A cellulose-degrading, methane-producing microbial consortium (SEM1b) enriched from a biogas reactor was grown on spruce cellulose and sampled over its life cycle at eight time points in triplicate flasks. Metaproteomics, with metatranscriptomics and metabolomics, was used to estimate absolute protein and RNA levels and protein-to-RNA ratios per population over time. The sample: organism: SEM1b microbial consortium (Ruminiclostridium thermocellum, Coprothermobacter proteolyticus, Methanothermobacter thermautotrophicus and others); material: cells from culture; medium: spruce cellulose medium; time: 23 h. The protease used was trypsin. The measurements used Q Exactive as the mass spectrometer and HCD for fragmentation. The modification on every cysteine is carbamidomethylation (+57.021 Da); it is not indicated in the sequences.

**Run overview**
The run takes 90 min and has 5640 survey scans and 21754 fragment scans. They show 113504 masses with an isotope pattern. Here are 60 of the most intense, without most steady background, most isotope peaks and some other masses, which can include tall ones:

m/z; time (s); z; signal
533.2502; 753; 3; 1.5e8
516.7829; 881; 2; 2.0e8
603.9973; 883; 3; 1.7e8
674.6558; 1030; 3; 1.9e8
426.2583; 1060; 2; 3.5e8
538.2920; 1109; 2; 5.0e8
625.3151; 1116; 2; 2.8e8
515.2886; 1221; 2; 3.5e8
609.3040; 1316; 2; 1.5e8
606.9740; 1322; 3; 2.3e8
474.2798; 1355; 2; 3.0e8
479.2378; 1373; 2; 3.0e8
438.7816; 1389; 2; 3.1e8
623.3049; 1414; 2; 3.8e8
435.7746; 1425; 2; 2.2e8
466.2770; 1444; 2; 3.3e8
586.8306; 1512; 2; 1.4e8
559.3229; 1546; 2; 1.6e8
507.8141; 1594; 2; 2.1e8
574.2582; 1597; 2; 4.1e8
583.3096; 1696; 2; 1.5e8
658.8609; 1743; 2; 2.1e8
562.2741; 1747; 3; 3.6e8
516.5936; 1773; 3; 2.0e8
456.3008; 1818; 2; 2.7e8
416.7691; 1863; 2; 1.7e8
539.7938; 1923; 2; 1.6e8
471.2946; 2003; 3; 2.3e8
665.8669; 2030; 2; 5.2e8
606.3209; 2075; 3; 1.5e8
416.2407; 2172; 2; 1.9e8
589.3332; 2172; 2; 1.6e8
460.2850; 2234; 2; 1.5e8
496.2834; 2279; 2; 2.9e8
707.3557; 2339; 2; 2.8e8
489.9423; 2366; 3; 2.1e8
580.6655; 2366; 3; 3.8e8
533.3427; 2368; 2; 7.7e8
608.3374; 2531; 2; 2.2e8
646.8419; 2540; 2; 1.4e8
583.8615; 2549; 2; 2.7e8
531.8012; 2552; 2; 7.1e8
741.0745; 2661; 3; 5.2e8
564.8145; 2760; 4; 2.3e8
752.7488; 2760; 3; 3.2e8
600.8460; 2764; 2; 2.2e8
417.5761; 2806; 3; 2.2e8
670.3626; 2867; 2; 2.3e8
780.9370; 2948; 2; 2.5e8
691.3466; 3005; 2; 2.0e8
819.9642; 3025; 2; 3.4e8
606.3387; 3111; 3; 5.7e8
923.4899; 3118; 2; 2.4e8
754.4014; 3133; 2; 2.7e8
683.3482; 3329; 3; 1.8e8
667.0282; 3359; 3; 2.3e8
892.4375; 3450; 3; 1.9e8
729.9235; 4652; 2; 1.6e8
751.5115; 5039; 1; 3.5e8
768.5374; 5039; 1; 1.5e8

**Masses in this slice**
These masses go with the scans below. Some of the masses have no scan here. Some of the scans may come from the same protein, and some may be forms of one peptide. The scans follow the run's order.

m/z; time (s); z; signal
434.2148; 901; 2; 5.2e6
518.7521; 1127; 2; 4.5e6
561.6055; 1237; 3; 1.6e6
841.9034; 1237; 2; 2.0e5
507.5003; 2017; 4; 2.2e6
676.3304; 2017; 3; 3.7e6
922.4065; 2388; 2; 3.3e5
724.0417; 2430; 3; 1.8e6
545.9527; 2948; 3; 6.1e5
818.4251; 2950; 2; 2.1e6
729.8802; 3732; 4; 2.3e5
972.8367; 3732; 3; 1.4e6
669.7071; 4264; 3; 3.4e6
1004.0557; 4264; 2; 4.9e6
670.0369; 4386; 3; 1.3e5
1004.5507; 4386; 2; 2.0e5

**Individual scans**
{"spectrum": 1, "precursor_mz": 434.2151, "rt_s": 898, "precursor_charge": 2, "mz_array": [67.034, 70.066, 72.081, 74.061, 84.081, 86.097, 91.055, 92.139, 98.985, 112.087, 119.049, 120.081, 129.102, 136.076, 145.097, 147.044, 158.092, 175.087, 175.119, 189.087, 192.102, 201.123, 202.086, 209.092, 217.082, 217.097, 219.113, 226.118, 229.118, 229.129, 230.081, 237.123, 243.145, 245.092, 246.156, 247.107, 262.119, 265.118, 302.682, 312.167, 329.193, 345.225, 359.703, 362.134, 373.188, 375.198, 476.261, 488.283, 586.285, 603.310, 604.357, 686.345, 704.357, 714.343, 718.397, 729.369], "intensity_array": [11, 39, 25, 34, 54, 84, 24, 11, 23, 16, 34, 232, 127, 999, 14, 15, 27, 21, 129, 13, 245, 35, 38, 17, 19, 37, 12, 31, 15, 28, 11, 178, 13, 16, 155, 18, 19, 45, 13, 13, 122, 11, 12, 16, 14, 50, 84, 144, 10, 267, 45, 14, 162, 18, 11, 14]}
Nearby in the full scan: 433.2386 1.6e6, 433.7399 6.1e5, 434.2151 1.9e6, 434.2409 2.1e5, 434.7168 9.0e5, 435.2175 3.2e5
Leading candidate: YTDLEAR
ID confidence: 99%
Assignments: imm Y = 136.076, y5 = 603.310, a2 = 237.123, y6 = 704.357, y2 = 246.156, y4 = 488.283, y1 = 175.119, imm L/I = 86.097, y3 = 375.198, b2 = 265.118, int. DL-CO = 201.123, imm T = 74.061, y2-NH3 = 229.129, y1-NH3 = 158.092, int. TD = 217.082, b2-H2O = 247.107, b3-H2O = 362.134, imm R-NH3 = 112.087, int. DL = 229.118, y6-H2O = 686.345, int. TD-CO = 189.087, y5-NH3 = 586.285

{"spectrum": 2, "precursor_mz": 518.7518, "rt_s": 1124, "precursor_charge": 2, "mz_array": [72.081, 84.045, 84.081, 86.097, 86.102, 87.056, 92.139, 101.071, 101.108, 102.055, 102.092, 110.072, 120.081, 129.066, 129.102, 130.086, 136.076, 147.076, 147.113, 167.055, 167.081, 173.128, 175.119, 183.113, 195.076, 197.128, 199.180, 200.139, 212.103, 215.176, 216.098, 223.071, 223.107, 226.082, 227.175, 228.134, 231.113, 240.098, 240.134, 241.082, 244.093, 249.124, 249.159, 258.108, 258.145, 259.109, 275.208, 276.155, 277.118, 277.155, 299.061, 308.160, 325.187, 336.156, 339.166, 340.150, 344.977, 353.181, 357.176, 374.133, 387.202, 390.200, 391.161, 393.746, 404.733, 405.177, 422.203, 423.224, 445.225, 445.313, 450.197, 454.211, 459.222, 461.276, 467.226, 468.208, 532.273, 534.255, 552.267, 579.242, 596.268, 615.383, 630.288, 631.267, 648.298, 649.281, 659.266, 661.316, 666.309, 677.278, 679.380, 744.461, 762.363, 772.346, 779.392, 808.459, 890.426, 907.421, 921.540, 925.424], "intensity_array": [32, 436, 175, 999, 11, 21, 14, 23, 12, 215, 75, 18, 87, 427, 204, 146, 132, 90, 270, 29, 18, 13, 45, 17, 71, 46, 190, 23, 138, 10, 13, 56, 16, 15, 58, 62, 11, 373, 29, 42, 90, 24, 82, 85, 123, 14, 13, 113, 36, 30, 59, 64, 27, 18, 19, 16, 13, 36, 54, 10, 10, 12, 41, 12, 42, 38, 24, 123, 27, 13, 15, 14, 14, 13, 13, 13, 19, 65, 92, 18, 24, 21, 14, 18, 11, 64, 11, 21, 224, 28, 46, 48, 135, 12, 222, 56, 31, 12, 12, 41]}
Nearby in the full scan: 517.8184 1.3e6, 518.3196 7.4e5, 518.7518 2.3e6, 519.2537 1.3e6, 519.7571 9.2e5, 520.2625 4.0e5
Leading candidate: EQLNEFEK
ID confidence: 99%
Assignments: imm L/I = 86.097, imm E-H2O = 84.045, b2-H2O = 240.098, y1 = 147.113, y5 = 666.309, y6 = 779.392, a1 = 102.055, y1-H2O = 129.102, imm K-NH3 = 84.081, y1-NH3 = 130.086, y6-NH3 = 762.363, y3 = 423.224, y2-H2O = 258.145, y2 = 276.155, y4 = 552.267, int. NE = 244.093, imm F = 120.081, b2 = 258.108, y4-H2O = 534.255, y5-NH3 = 649.281, int. LN = 228.134, int. LNE = 357.176, b2-NH3 = 241.082, int. NEF = 391.161, int. EF = 277.118, b3-H2O = 353.181, y7-NH3 = 890.426, y7-H2O++ = 445.225, b5-H2O = 596.268, int. EF-CO = 249.124, imm Q = 101.071, int. LN-CO = 200.139, imm N = 87.056, int. LNE-H2O = 339.166, int. NE-H2O = 226.082, int. EF-H2O = 259.109, b4-NH3 = 468.208, b4-H2O = 467.226, int. NE-CO = 216.098, imm K = 101.108, y6++ = 390.200, y5-H2O = 648.298

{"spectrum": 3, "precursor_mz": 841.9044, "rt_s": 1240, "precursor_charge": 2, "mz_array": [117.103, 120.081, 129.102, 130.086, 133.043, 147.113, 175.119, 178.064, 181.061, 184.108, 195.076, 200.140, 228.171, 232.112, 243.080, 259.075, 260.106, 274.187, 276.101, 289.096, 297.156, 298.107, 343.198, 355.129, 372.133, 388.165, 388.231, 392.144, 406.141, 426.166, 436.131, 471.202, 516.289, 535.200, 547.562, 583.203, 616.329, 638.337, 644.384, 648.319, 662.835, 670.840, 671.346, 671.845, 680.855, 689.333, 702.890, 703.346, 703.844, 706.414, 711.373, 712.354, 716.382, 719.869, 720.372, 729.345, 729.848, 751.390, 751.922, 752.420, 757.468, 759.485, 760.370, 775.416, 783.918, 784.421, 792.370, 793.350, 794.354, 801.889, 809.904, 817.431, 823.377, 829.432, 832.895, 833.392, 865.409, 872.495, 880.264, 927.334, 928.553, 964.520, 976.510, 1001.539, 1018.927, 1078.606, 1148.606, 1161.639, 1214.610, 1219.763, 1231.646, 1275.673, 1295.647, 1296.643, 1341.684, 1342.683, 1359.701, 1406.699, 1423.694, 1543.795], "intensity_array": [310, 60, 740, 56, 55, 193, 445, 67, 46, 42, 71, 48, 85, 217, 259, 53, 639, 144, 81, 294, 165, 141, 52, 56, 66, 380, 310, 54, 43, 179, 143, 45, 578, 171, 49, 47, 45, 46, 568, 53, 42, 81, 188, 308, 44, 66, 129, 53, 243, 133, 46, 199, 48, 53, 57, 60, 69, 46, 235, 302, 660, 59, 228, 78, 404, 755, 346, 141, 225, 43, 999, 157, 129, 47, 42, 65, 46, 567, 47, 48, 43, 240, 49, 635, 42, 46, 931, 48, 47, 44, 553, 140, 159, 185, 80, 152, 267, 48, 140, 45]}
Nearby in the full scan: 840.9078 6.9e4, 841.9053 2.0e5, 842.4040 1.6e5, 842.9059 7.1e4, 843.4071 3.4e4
Leading candidate: VCQM[+15.9949]FEDLKQNVR
ID confidence: 99%
Assignments: prec-CH4SO++ = 809.904, y9 = 1148.606, y6 = 757.468, b2 = 260.106, y8 = 1001.539, y4 = 516.289, y5 = 644.384, y7 = 872.495, y10-CH4SO = 1231.646, y1 = 175.119, b3 = 388.165, y12++ = 792.370, y3 = 388.231, int. CQ = 289.096, y11-CH4SO = 1359.701, y11-NH3++ = 703.844, y12-CH4SO++ = 760.370, a2 = 232.112, y11++ = 712.354, y10 M+1 = 1296.643, b4 = 535.200, y10 = 1295.647, y2 = 274.187, int. CQM[+15.9949] = 436.131, y11 = 1423.694, int. QM[+15.9949] = 276.101, prec-NH3++ = 833.392, imm F = 120.081, imm C(cam) = 133.043, int. FED = 392.144, y11-H2O++ = 703.346, y10++ = 648.319, int. CQM[+15.9949]F = 583.203, y10-CH4SO++ = 616.329, b4-CH4SO = 471.202, prec-H2O++ = 832.895

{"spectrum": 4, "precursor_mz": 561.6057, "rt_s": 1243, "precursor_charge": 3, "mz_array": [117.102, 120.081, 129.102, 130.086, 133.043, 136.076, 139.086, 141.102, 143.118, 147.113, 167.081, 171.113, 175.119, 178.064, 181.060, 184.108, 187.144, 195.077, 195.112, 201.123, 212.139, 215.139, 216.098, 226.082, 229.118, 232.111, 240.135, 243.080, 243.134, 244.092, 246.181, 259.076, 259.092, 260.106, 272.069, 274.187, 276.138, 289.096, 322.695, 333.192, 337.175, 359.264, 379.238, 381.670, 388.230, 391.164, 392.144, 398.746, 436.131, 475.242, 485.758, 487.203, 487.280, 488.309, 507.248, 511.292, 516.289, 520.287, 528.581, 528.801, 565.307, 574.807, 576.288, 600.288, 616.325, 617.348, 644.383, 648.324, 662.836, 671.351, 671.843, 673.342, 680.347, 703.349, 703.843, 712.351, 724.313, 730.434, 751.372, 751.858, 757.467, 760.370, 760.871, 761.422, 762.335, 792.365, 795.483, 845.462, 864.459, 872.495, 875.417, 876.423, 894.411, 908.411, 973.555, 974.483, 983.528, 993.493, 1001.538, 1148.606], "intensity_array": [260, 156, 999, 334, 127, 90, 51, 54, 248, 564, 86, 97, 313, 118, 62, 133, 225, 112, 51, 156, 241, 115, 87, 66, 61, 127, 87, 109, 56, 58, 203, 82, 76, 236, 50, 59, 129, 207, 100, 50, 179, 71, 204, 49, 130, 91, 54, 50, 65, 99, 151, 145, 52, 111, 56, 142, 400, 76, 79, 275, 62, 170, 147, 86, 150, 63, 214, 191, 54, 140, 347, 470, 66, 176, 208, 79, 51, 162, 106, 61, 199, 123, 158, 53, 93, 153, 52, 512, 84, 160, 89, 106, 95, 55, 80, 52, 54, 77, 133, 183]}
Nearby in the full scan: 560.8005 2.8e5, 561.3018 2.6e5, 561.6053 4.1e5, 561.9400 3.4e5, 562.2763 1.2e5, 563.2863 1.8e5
Same neutral mass as scan 3, in a different charge state and at about the same time. The peaks in common include scan 3's y5, y6, y7, y8, y9, y10++, y11++ and y12++.
Leading candidate: VCQM[+15.9949]FEDLKQNVR
ID confidence: 99%
Assignments: y4 = 516.289, y1 = 175.119, b2 = 260.106, y5 = 644.383, y11-NH3++ = 703.843, y6++ = 379.238, y6 = 757.467, y10++ = 648.324, y9 = 1148.606, y11-H2O++ = 703.349, y9++ = 574.807, y7 = 872.495, y12-CH4SO++ M+1 = 760.871, imm F = 120.081, y12++ = 792.365, y10-CH4SO++ = 616.325, y8 = 1001.538, y3 = 388.230, imm C(cam) = 133.043, a2 = 232.111, y12-CH4SO++ = 760.370, y5++ = 322.695, y12+++ = 528.581, y11++ = 712.351, int. CQM[+15.9949] = 436.131, y2 = 274.187, int. FED = 392.144, y8-H2O = 983.528
Likely also present: M[+15.9949]KDLEELVK, charge 2, m/z 560.80; its peaks: y1 = 147.113, y2 = 246.181, b2 = 276.138, y3 = 359.264, b3 = 391.164, y4 = 488.309, y5 = 617.348, y6 = 730.434, b6 = 762.335, y7 = 845.462, b7 = 875.417, y8 = 973.555, b8 = 974.483

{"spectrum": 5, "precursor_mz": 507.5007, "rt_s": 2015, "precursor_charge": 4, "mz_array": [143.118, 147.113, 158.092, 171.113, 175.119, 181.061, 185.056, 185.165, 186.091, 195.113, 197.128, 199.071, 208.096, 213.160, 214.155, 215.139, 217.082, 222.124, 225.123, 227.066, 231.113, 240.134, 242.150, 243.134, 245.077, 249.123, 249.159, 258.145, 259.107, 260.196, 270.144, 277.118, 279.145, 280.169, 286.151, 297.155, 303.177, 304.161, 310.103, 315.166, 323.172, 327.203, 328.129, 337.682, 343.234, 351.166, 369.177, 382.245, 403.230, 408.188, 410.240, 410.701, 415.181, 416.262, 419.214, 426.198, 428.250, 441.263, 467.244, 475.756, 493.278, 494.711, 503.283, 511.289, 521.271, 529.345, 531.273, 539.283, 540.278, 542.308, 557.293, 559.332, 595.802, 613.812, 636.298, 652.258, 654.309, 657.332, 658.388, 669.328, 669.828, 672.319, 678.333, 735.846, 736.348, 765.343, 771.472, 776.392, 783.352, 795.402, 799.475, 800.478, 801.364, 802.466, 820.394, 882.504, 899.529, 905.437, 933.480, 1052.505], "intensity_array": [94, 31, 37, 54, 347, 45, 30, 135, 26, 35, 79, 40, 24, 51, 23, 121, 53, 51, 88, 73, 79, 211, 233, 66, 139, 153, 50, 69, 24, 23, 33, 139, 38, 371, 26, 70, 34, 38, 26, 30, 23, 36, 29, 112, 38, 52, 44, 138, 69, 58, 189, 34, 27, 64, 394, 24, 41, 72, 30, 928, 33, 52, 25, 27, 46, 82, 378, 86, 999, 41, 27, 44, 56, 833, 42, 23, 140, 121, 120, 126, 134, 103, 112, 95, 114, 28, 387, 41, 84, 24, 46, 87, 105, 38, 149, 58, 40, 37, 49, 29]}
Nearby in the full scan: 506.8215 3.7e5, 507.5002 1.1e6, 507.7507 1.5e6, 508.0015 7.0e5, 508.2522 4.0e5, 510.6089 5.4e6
Leading candidate: EKGLEDEFELYDRVER
ID confidence: 99%
Assignments: y8++ = 540.278, y7++ = 475.756, y9++ = 613.812, y6++ = 419.214, y8-H2O++ = 531.273, y4++ = 280.169, y1 = 175.119, b2-H2O = 240.134, b4-H2O = 410.240, int. EF-CO = 249.123, y6-NH3 = 820.394, b6-H2O = 654.309, int. EF = 277.118, int. ED = 245.077, y10-H2O++ M+1 = 669.828, y10-H2O++ = 669.328, int. LE-CO = 215.139, y5-NH3 = 657.332, y11++ M+1 = 736.348, y5++ = 337.682, y10++ = 678.333, b7 = 801.364, b6 = 672.319, y11++ = 735.846, int. GL-CO = 143.118, int. LE-H2O = 225.123, b5-H2O = 539.283, b7-H2O = 783.352, int. ED-H2O = 227.066, b3-H2O = 297.155, b2 = 258.145, y3 = 403.230, int. LE = 243.134, int. GL = 171.113, int. ED-CO = 217.082, y7-NH3 = 933.480, y4 = 559.332, b4 = 428.250, y4-NH3 = 542.308, y2 = 304.161, y1-NH3 = 158.092, y6-NH3++ = 410.701, b5-H2O++ = 270.144, y7-NH3++ = 467.244, b3 = 315.166, int. GLED = 415.181, b5 = 557.293, y2-H2O = 286.151, int. EF-H2O = 259.107

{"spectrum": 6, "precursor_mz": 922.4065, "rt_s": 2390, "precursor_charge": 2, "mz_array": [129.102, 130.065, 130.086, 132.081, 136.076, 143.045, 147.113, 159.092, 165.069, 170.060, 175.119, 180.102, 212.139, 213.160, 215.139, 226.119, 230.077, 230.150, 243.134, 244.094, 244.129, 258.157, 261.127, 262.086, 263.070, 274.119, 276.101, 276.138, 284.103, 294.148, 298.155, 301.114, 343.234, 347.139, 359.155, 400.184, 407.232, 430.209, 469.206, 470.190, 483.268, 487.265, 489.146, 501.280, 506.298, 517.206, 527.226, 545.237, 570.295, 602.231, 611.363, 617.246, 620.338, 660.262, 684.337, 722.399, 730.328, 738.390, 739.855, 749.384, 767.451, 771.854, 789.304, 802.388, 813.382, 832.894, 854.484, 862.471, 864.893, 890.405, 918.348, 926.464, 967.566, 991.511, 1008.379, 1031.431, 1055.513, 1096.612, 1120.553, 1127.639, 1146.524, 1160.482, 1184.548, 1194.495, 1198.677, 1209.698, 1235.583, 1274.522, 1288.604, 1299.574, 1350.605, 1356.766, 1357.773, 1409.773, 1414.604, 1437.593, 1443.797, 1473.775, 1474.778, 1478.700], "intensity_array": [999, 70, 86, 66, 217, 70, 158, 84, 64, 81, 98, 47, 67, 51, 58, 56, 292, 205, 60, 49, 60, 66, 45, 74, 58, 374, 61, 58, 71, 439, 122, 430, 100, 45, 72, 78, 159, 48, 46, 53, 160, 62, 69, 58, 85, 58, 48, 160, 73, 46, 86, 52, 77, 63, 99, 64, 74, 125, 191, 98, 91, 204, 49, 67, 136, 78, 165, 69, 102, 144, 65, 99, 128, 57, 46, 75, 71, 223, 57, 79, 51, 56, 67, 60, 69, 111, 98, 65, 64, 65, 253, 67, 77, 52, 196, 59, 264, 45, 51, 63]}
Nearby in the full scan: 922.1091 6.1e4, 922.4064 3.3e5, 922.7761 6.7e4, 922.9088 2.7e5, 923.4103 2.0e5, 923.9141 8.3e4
Leading candidate: DWKDDEEIENYLM[+15.9949]K
ID confidence: 99%
Assignments: y1-H2O = 129.102, y2 = 294.148, a2 = 274.119, y11-CH4SO = 1350.605, imm Y = 136.076, y2-CH4SO = 230.150, y12++ = 771.854, y11 = 1414.604, y12-CH4SO++ = 739.855, b4 = 545.237, y3 = 407.232, y1 = 147.113, prec-CH4SO++ = 890.405, y6 = 813.382, y13++ = 864.893, y3-CH4SO = 343.234, y7 = 926.464, y5 = 684.337, y6-CH4SO = 749.384, y10-CH4SO = 1235.583, y1-NH3 = 130.086, y4-CH4SO = 506.298, imm W = 159.092, y13-CH4SO++ = 832.894, y5-CH4SO = 620.338, b8 = 1031.431, y4 = 570.295, int. KDD = 359.155, b2-H2O = 284.103, y8 = 1055.513, int. DDEE = 489.146, y7-CH4SO = 862.471, y9 = 1184.548, b7 = 918.348, y10 = 1299.574, b10 = 1274.522, b5 = 660.262, y12-CH4SO = 1478.700, b11 = 1437.593, y2-H2O = 276.138, y8-CH4SO = 991.511, y9-CH4SO = 1120.553, b9 = 1160.482, b6 = 789.304, b4-H2O = 527.226, b3 = 430.209

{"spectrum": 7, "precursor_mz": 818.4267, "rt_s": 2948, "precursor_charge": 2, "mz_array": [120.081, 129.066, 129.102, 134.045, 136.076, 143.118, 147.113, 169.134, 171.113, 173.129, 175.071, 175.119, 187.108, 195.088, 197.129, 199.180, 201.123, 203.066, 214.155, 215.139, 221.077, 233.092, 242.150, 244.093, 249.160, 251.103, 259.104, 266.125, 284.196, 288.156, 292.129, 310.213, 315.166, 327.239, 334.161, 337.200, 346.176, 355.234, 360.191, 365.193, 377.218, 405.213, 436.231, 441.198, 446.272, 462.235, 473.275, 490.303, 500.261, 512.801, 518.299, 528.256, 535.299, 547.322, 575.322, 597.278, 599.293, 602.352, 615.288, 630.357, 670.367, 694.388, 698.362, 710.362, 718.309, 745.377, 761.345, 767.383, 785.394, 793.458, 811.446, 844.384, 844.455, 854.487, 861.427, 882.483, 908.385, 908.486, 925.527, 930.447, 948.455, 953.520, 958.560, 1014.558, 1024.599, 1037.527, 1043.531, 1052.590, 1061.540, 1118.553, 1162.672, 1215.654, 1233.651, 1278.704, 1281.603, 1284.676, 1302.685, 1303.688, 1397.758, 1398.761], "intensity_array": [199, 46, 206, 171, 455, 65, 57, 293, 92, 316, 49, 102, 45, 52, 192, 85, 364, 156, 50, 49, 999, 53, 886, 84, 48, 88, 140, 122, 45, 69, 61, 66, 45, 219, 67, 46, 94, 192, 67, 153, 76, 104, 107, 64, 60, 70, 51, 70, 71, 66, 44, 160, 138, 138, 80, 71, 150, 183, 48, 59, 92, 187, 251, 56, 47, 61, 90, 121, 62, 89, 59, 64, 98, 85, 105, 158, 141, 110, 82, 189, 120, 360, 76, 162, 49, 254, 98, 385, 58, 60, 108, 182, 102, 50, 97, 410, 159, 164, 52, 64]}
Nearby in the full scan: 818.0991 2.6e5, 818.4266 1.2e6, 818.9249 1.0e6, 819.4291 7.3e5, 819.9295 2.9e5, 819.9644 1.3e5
Leading candidate: AGLIYGIGHAVYSISD
ID confidence: 99%
Assignments: y2 = 221.077, b3 = 242.150, imm Y = 136.076, b13-H2O = 1284.676, b11 = 1052.590, int. SI = 201.123, b10 = 953.520, int. SI-CO = 173.129, a4 = 327.239, b4 = 355.234, b12 = 1215.654, y1 = 134.045, b13 M+1 = 1303.688, b13 = 1302.685, b9 = 882.483, y2-H2O = 203.066, int. GIGH = 365.193, a6 = 547.322, int. GHA = 266.125, y12 = 1281.603, int. GL = 171.113, int. YS = 251.103, a9 = 854.487, a10 = 925.527, b6 = 575.322, a5 = 490.303, int. SIS = 288.156, y3 = 334.161, int. GL-CO = 143.118, b14-H2O M+1 = 1398.761, y11 = 1118.553, int. YS-H2O = 233.092, b14-H2O = 1397.758, int. GH = 195.088, a3 = 214.155, a11 = 1024.599, b2 = 129.066, int. GLI = 284.196, b5 = 518.299

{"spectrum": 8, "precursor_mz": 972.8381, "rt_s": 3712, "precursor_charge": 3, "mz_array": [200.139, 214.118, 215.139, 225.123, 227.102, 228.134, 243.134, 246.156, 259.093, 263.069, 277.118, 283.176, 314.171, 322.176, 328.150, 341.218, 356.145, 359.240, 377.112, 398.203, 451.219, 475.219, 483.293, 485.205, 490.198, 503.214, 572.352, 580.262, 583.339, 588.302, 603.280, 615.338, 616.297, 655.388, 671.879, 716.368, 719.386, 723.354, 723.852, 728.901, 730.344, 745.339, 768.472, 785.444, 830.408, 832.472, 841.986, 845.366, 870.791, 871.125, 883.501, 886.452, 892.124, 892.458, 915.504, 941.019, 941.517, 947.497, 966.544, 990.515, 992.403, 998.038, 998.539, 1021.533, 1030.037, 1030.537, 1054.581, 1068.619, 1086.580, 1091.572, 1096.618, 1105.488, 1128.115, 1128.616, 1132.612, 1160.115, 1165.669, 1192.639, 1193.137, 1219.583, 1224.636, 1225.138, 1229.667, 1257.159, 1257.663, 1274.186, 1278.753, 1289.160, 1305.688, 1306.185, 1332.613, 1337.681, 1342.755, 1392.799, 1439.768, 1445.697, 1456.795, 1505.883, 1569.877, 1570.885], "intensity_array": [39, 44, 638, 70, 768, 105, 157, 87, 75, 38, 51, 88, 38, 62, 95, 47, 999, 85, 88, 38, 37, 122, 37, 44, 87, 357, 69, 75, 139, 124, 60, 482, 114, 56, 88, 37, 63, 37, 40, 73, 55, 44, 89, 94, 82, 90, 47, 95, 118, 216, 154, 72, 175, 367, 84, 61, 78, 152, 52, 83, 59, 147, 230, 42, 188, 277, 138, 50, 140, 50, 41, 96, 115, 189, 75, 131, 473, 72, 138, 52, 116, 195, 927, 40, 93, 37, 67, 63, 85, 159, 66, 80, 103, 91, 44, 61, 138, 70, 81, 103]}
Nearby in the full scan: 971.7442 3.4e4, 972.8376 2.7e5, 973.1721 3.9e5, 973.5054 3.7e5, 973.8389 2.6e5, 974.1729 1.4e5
Leading candidate: ELPEEFLNDM[+15.9949]ILNLPGKDIM[+15.9949]NVLAR
ID confidence: 99%
Assignments: int. PEE = 356.145, y11 = 1229.667, a2 = 215.139, y11++ = 615.338, y11-CH4SO = 1165.669, y23+++ M+1 = 892.458, int. PEEF = 503.214, y18++ M+1 = 1030.537, y18-CH4SO++ M+1 = 998.539, y21++ M+1 = 1225.138, y20-CH4SO++ M+1 = 1128.616, y18++ = 1030.037, y23+++ = 892.124, y23-CH4SO++ M+1 = 1306.185, b2 = 243.134, y8-CH4SO = 883.501, y8 = 947.497, y18-CH4SO++ = 998.038, y19++ = 1086.580, y11-CH4SO++ = 583.339, y13 = 1456.795, y19-CH4SO++ = 1054.581, y21-CH4SO++ M+1 = 1193.137, y20++ = 1160.115, y21++ = 1224.636, y20-CH4SO++ = 1128.115, int. PEEFL = 616.297, y12 = 1342.755, y14 M+1 = 1570.885, y14++ = 785.444, y22-CH4SO++ M+1 = 1257.663, y13-CH4SO = 1392.799, y7 = 832.472, y7-CH4SO = 768.472, y12++ = 671.879, int. NDM[+15.9949] = 377.112, int. PGK = 283.176, y2 = 246.156, int. LNDM[+15.9949] = 490.198, y23-CH4SO++ = 1305.688, y3 = 359.240, y16++ = 915.504, y14 = 1569.877, y23++ = 1337.681, b5-H2O = 580.262, y10 = 1132.612, y13++ = 728.901, y21-CH4SO++ = 1192.639, b2-H2O = 225.123, y14-CH4SO = 1505.883, y5 = 572.352, y12-CH4SO = 1278.753, y6 = 719.386, y22++ = 1289.160, b3-H2O = 322.176, y6-CH4SO = 655.388, int. PEEFLN = 730.344, y10-CH4SO = 1068.619, y15++ = 841.986, int. ILN = 341.218, b6 = 745.339, y13-NH3 = 1439.768, y18-NH3++ = 1021.533, y22-CH4SO++ = 1257.159, int. PGKD = 398.203, b4-H2O = 451.219

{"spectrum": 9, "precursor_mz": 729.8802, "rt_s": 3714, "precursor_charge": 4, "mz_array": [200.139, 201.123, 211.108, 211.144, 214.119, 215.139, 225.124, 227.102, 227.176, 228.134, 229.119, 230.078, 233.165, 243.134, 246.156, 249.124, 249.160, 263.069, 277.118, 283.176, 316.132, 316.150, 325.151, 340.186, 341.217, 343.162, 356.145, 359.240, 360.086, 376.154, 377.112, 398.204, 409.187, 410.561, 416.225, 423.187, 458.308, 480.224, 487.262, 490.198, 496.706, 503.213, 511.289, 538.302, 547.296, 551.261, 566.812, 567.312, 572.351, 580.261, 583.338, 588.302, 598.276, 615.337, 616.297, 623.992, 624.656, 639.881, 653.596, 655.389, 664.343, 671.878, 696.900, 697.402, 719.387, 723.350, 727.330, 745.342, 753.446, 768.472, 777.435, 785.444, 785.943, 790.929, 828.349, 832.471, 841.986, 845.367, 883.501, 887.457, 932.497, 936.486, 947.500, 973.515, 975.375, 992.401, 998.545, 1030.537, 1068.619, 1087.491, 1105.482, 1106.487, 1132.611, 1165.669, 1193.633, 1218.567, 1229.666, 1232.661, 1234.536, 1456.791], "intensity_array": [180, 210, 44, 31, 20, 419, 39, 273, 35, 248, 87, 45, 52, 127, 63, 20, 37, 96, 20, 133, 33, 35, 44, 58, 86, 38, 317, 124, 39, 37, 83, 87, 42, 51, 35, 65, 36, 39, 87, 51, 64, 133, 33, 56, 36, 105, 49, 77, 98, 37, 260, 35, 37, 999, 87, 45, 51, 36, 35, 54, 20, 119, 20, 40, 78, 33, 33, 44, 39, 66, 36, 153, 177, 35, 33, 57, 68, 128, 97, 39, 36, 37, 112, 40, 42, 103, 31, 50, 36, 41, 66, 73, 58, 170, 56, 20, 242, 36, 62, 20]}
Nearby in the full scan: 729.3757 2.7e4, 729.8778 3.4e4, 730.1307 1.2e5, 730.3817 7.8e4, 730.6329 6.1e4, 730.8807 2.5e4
Same neutral mass as scan 8, at another charge and at about the same time. Recurring here: that scan's y8, y10, y11, y11++, y12++, y13, y14++ and y15++.
Leading candidate: ELPEEFLNDM[+15.9949]ILNLPGKDIM[+15.9949]NVLAR
ID confidence: 99%
Assignments: y11++ = 615.337, a2 = 215.139, int. PEE = 356.145, y11-CH4SO++ = 583.338, y11 = 1229.666, y14++ M+1 = 785.943, y11-CH4SO = 1165.669, y14++ = 785.444, int. PEEF = 503.213, int. PGK = 283.176, b2 = 243.134, y3 = 359.240, y12++ = 671.878, y8 = 947.500, y5 = 572.351, y8-CH4SO = 883.501, int. PEEFL = 616.297, int. PGKD = 398.204, int. ILN = 341.217, int. NDM[+15.9949] = 377.112, y6 = 719.387, y15++ = 841.986, y7-CH4SO = 768.472, y2 = 246.156, b10 = 1234.536, b3 = 340.186, y10 = 1132.611, y7 = 832.471, y9++ = 538.302, y6-CH4SO = 655.389, int. LNDM[+15.9949] = 490.198, y11+++ = 410.561, y10++ = 566.812, b6 = 745.342, b9 = 1087.491, b2-H2O = 225.124, y14-CH4SO++ = 753.446, int. LND = 343.162, int. DM[+15.9949]I = 376.154, b5-H2O = 580.261, b5 = 598.276, y10-CH4SO = 1068.619, y4 = 458.308, y12-CH4SO++ = 639.881, b6-H2O = 727.330, int. PGKDI = 511.289, y13 = 1456.791

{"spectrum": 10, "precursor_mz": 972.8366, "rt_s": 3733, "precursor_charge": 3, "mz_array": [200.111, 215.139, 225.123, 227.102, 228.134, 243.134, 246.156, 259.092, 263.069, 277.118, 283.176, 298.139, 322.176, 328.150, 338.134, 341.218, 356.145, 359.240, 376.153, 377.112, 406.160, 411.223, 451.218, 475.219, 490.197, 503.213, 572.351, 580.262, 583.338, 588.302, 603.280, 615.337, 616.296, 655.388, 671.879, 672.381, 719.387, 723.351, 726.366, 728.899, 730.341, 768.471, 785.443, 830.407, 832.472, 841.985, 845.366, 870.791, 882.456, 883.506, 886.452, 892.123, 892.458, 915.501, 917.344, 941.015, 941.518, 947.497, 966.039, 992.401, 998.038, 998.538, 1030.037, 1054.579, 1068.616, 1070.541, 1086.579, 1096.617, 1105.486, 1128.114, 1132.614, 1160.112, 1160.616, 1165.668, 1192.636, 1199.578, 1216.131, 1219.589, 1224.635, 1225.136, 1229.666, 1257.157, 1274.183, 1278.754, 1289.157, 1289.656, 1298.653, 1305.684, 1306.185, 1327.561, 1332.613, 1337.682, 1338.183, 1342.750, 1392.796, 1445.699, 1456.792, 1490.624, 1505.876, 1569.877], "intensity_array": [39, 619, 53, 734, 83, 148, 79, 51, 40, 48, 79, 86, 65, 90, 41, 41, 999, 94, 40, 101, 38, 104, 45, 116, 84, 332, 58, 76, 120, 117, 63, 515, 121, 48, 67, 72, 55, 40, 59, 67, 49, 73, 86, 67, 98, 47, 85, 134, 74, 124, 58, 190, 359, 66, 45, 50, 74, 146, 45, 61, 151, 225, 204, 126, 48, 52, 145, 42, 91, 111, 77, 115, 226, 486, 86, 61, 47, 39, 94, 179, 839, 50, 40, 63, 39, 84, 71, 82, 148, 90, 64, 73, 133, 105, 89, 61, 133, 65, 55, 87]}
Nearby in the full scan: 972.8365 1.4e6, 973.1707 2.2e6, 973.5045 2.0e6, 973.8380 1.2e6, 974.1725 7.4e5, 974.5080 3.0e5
The same neutral mass as scan 9, at another charge and at about the same time. Recurring here: that scan's y8, y10, y11, y11++, y12++, y13, y14++ and y15++.
Leading candidate: ELPEEFLNDM[+15.9949]ILNLPGKDIM[+15.9949]NVLAR
ID confidence: 99%
Assignments: int. PEE = 356.145, y11 = 1229.666, a2 = 215.139, y11++ = 615.337, y11-CH4SO = 1165.668, y23+++ M+1 = 892.458, int. PEEF = 503.213, y20++ M+1 = 1160.616, y18-CH4SO++ M+1 = 998.538, y18++ = 1030.037, y23+++ = 892.123, y21++ M+1 = 1225.136, y18-CH4SO++ = 998.038, y23-CH4SO++ M+1 = 1306.185, b2 = 243.134, y8 = 947.497, y19++ = 1086.579, y23++ M+1 = 1338.183, y13 = 1456.792, y19-CH4SO++ = 1054.579, y16-CH4SO++ = 883.506, int. PEEFL = 616.296, y11-CH4SO++ = 583.338, y20++ = 1160.112, y20-CH4SO++ = 1128.114, y12 = 1342.750, int. NDM[+15.9949] = 377.112, y7 = 832.472, y21++ = 1224.635, y3 = 359.240, y13-CH4SO = 1392.796, y14 = 1569.877, y14++ = 785.443, y21-CH4SO++ = 1192.636, int. LNDM[+15.9949] = 490.197, y22++ M+1 = 1289.656, y23-CH4SO++ = 1305.684, int. PGK = 283.176, y2 = 246.156, y10 = 1132.614, b5-H2O = 580.262, y23++ = 1337.682, y7-CH4SO = 768.471, y12++ M+1 = 672.381, y12++ = 671.879, y13++ = 728.899, y16++ = 915.501, b3-H2O = 322.176, y12-CH4SO = 1278.754, y5 = 572.351, y6 = 719.387, y14-CH4SO = 1505.876, b2-H2O = 225.123, y22-CH4SO++ = 1257.157, int. PEEFLN = 730.341, y10-CH4SO = 1068.616, y6-CH4SO = 655.388, y15++ = 841.985, y21-NH3++ = 1216.131, b4-H2O = 451.218, int. ILN = 341.218, int. PEE-H2O = 338.134, int. DM[+15.9949]I = 376.153, y22++ = 1289.157, int. EEF = 406.160

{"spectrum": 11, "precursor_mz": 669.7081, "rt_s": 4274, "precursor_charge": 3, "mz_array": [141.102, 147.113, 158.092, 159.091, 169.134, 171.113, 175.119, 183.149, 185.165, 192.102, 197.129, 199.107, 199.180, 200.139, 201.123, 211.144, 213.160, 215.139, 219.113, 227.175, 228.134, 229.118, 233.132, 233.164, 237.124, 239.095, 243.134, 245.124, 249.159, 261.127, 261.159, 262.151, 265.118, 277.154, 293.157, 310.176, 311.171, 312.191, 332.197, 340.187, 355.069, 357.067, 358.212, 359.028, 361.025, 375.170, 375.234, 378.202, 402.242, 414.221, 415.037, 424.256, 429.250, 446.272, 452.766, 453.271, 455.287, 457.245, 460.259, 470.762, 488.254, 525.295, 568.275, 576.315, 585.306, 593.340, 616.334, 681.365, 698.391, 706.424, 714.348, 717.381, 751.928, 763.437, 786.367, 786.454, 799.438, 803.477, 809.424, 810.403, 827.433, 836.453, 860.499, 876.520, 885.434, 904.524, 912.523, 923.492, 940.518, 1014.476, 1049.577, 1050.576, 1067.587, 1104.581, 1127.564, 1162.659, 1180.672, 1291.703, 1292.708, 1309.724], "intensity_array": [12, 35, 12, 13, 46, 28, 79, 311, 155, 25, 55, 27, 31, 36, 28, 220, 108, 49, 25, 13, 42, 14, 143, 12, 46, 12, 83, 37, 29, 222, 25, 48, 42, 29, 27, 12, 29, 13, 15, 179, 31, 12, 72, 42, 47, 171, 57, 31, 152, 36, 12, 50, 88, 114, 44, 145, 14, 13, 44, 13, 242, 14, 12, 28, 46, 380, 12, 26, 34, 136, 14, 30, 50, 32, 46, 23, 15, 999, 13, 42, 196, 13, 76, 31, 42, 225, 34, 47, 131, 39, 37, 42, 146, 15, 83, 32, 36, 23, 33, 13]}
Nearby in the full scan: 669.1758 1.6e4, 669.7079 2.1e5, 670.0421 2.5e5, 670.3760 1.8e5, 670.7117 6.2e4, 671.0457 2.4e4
Leading candidate: M[+15.9949]LNLPLELYTPIFAISR
ID confidence: 99%
Assignments: y7 = 803.477, y5 = 593.340, int. LP-CO = 183.149, b4 = 488.254, y8 = 904.524, b2 = 261.127, int. LP = 211.144, b7 = 827.433, int. PLE = 340.187, b3 = 375.170, y7++ = 402.242, y9 = 1067.587, int. LPLE = 453.271, a2 = 233.132, y6 = 706.424, b8 = 940.518, y4 = 446.272, y4-NH3 = 429.250, int. LE = 243.134, y1 = 175.119, y3-NH3 = 358.212, y3 = 375.234, b2-CH4SO = 197.129, b4-CH4SO = 424.256, int. LE-CO = 215.139, y2 = 262.151, b8-NH3 = 923.492, int. YT-CO = 237.124, b5 = 585.306, a4 = 460.259, y8++ = 452.766, y9-H2O M+1 = 1050.576, b7-NH3 = 810.403, int. YT = 265.118, int. LN = 228.134, y9-H2O = 1049.577, y2-NH3 = 245.124, int. LN-CO = 200.139, y10 = 1180.672, b6 = 698.391, a8 = 912.523, y11-H2O M+1 = 1292.708, b7-CH4SO = 763.437, y10-H2O = 1162.659, b8-CH4SO = 876.520, int. LYT = 378.202, int. PLELYT = 717.381, int. LY-CO = 249.159, b3-CH4SO = 311.171, int. LY = 277.154, y5-NH3 = 576.315, int. TP-CO = 171.113, int. IS = 201.123, int. TP = 199.107, b6-NH3 = 681.365, int. IF = 261.159, int. FA = 219.113, y11-H2O = 1291.703, y7-NH3 = 786.454, a7 = 799.438, int. IFA = 332.197, y9-H2O++ = 525.295, y11 = 1309.724, b7-H2O = 809.424, int. TPI = 312.191, b5-NH3 = 568.275, y1-NH3 = 158.092, int. IF-CO = 233.164, int. PLELY = 616.334

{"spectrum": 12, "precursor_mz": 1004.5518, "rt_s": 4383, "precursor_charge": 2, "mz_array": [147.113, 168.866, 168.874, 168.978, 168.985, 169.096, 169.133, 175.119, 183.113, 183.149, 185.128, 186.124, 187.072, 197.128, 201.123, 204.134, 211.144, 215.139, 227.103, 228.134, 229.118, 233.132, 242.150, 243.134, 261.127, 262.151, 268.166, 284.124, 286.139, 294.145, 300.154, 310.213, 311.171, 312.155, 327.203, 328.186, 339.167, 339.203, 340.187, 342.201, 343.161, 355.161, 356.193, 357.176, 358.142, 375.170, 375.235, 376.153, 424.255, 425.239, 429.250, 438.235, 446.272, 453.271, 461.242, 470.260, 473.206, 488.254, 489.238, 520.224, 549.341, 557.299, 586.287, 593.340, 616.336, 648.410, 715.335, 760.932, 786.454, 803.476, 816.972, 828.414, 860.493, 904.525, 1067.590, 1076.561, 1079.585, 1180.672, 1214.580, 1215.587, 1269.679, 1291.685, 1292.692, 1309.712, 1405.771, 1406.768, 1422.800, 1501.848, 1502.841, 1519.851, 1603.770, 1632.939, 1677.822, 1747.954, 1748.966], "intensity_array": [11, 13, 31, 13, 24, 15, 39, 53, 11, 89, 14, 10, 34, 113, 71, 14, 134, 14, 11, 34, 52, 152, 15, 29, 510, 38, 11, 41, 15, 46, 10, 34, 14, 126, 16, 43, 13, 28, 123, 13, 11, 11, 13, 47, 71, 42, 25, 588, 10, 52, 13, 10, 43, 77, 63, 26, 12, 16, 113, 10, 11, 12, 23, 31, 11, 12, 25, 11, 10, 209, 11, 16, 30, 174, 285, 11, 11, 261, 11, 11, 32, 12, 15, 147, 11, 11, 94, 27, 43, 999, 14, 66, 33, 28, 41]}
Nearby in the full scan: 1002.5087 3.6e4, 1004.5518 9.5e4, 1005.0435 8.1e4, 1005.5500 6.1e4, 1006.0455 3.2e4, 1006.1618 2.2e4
Compared with scan 11, the neutral mass is about 0.99 Da heavier. The peaks in common include that scan's y3, y4, y5, y7, y8, y9, y10 and y11. Shifted by that mass: scan 11's b3 to 376.153, b4 to 489.238, b5 to 586.287, b7 to 828.414.
Leading candidate: M[+15.9949]LN[+0.9840]LPLELYTPIFAISR
ID confidence: 99%
Assignments: y13 = 1519.851, b3 = 376.153, b2 = 261.127, y9 = 1067.590, y10 = 1180.672, y7 = 803.476, y8 = 904.525, a2 = 233.132, y11 = 1309.712, int. LP = 211.144, b3-CH4SO = 312.155, int. PLE = 340.187, b2-CH4SO = 197.128, b4 = 489.238, y12 = 1422.800, int. LP-CO = 183.149, int. LPLE = 453.271, b3-H2O = 358.142, int. IS = 201.123, y14 = 1632.939, a4 = 461.242, y1 = 175.119, int. LN[+0.9840] = 229.118, b4-CH4SO = 425.239, y4 = 446.272, y13-H2O M+1 = 1502.841, y15 M+1 = 1748.966, y2 = 262.151, y5 = 593.340, int. LE = 243.134, y15 = 1747.954, y13-H2O = 1501.848, y3 = 375.235, b5 = 586.287, b7 = 828.414, y11-NH3 = 1292.692, int. AI = 185.128, int. LE-CO = 215.139, y4-NH3 = 429.250, int. LN[+0.9840]L = 342.201, int. PLELY = 616.336, y12-NH3 M+1 = 1406.768, int. IS-H2O = 183.113, y14++ = 816.972, y12-NH3 = 1405.771, y7-NH3 = 786.454

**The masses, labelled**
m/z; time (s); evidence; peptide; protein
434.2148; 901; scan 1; YTDLEAR; Citrate synthase (A3DJU4)
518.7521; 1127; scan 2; EQLNEFEK; Citrate synthase (A3DJU4)
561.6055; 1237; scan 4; VCQM[+15.9949]FEDLKQNVR; Citrate synthase (A3DJU4)
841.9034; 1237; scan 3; VCQM[+15.9949]FEDLKQNVR; Citrate synthase (A3DJU4)
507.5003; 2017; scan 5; EKGLEDEFELYDRVER; Citrate synthase (A3DJU4)
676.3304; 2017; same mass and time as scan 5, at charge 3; EKGLEDEFELYDRVER; Citrate synthase (A3DJU4)
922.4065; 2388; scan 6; DWKDDEEIENYLM[+15.9949]K; Citrate synthase (A3DJU4)
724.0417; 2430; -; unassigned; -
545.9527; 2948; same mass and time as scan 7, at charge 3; AGLIYGIGHAVYSISD; Citrate synthase (A3DJU4)
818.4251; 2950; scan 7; AGLIYGIGHAVYSISD; Citrate synthase (A3DJU4)
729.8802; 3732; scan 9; ELPEEFLNDM[+15.9949]ILNLPGKDIM[+15.9949]NVLAR; Citrate synthase (A3DJU4)
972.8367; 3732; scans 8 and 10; ELPEEFLNDM[+15.9949]ILNLPGKDIM[+15.9949]NVLAR; Citrate synthase (A3DJU4)
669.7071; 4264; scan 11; M[+15.9949]LNLPLELYTPIFAISR; Citrate synthase (A3DJU4)
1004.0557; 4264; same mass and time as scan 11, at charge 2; M[+15.9949]LNLPLELYTPIFAISR; Citrate synthase (A3DJU4)
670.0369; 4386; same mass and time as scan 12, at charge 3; M[+15.9949]LN[+0.9840]LPLELYTPIFAISR; Citrate synthase (A3DJU4)
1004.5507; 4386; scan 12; M[+15.9949]LN[+0.9840]LPLELYTPIFAISR; Citrate synthase (A3DJU4)

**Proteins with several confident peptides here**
- Scans 1, 2, 3, 4, 5, 6, 7, 8, 9, 10, 11 and 12: 8 peptides of Citrate synthase (Cthe_3027, A3DJU4, Acetivibrio thermocellus). These scans cover residues 114-121, 128-152, 228-234, 289-315, 325-340, 356-371 and 401-417 of its 456 residues.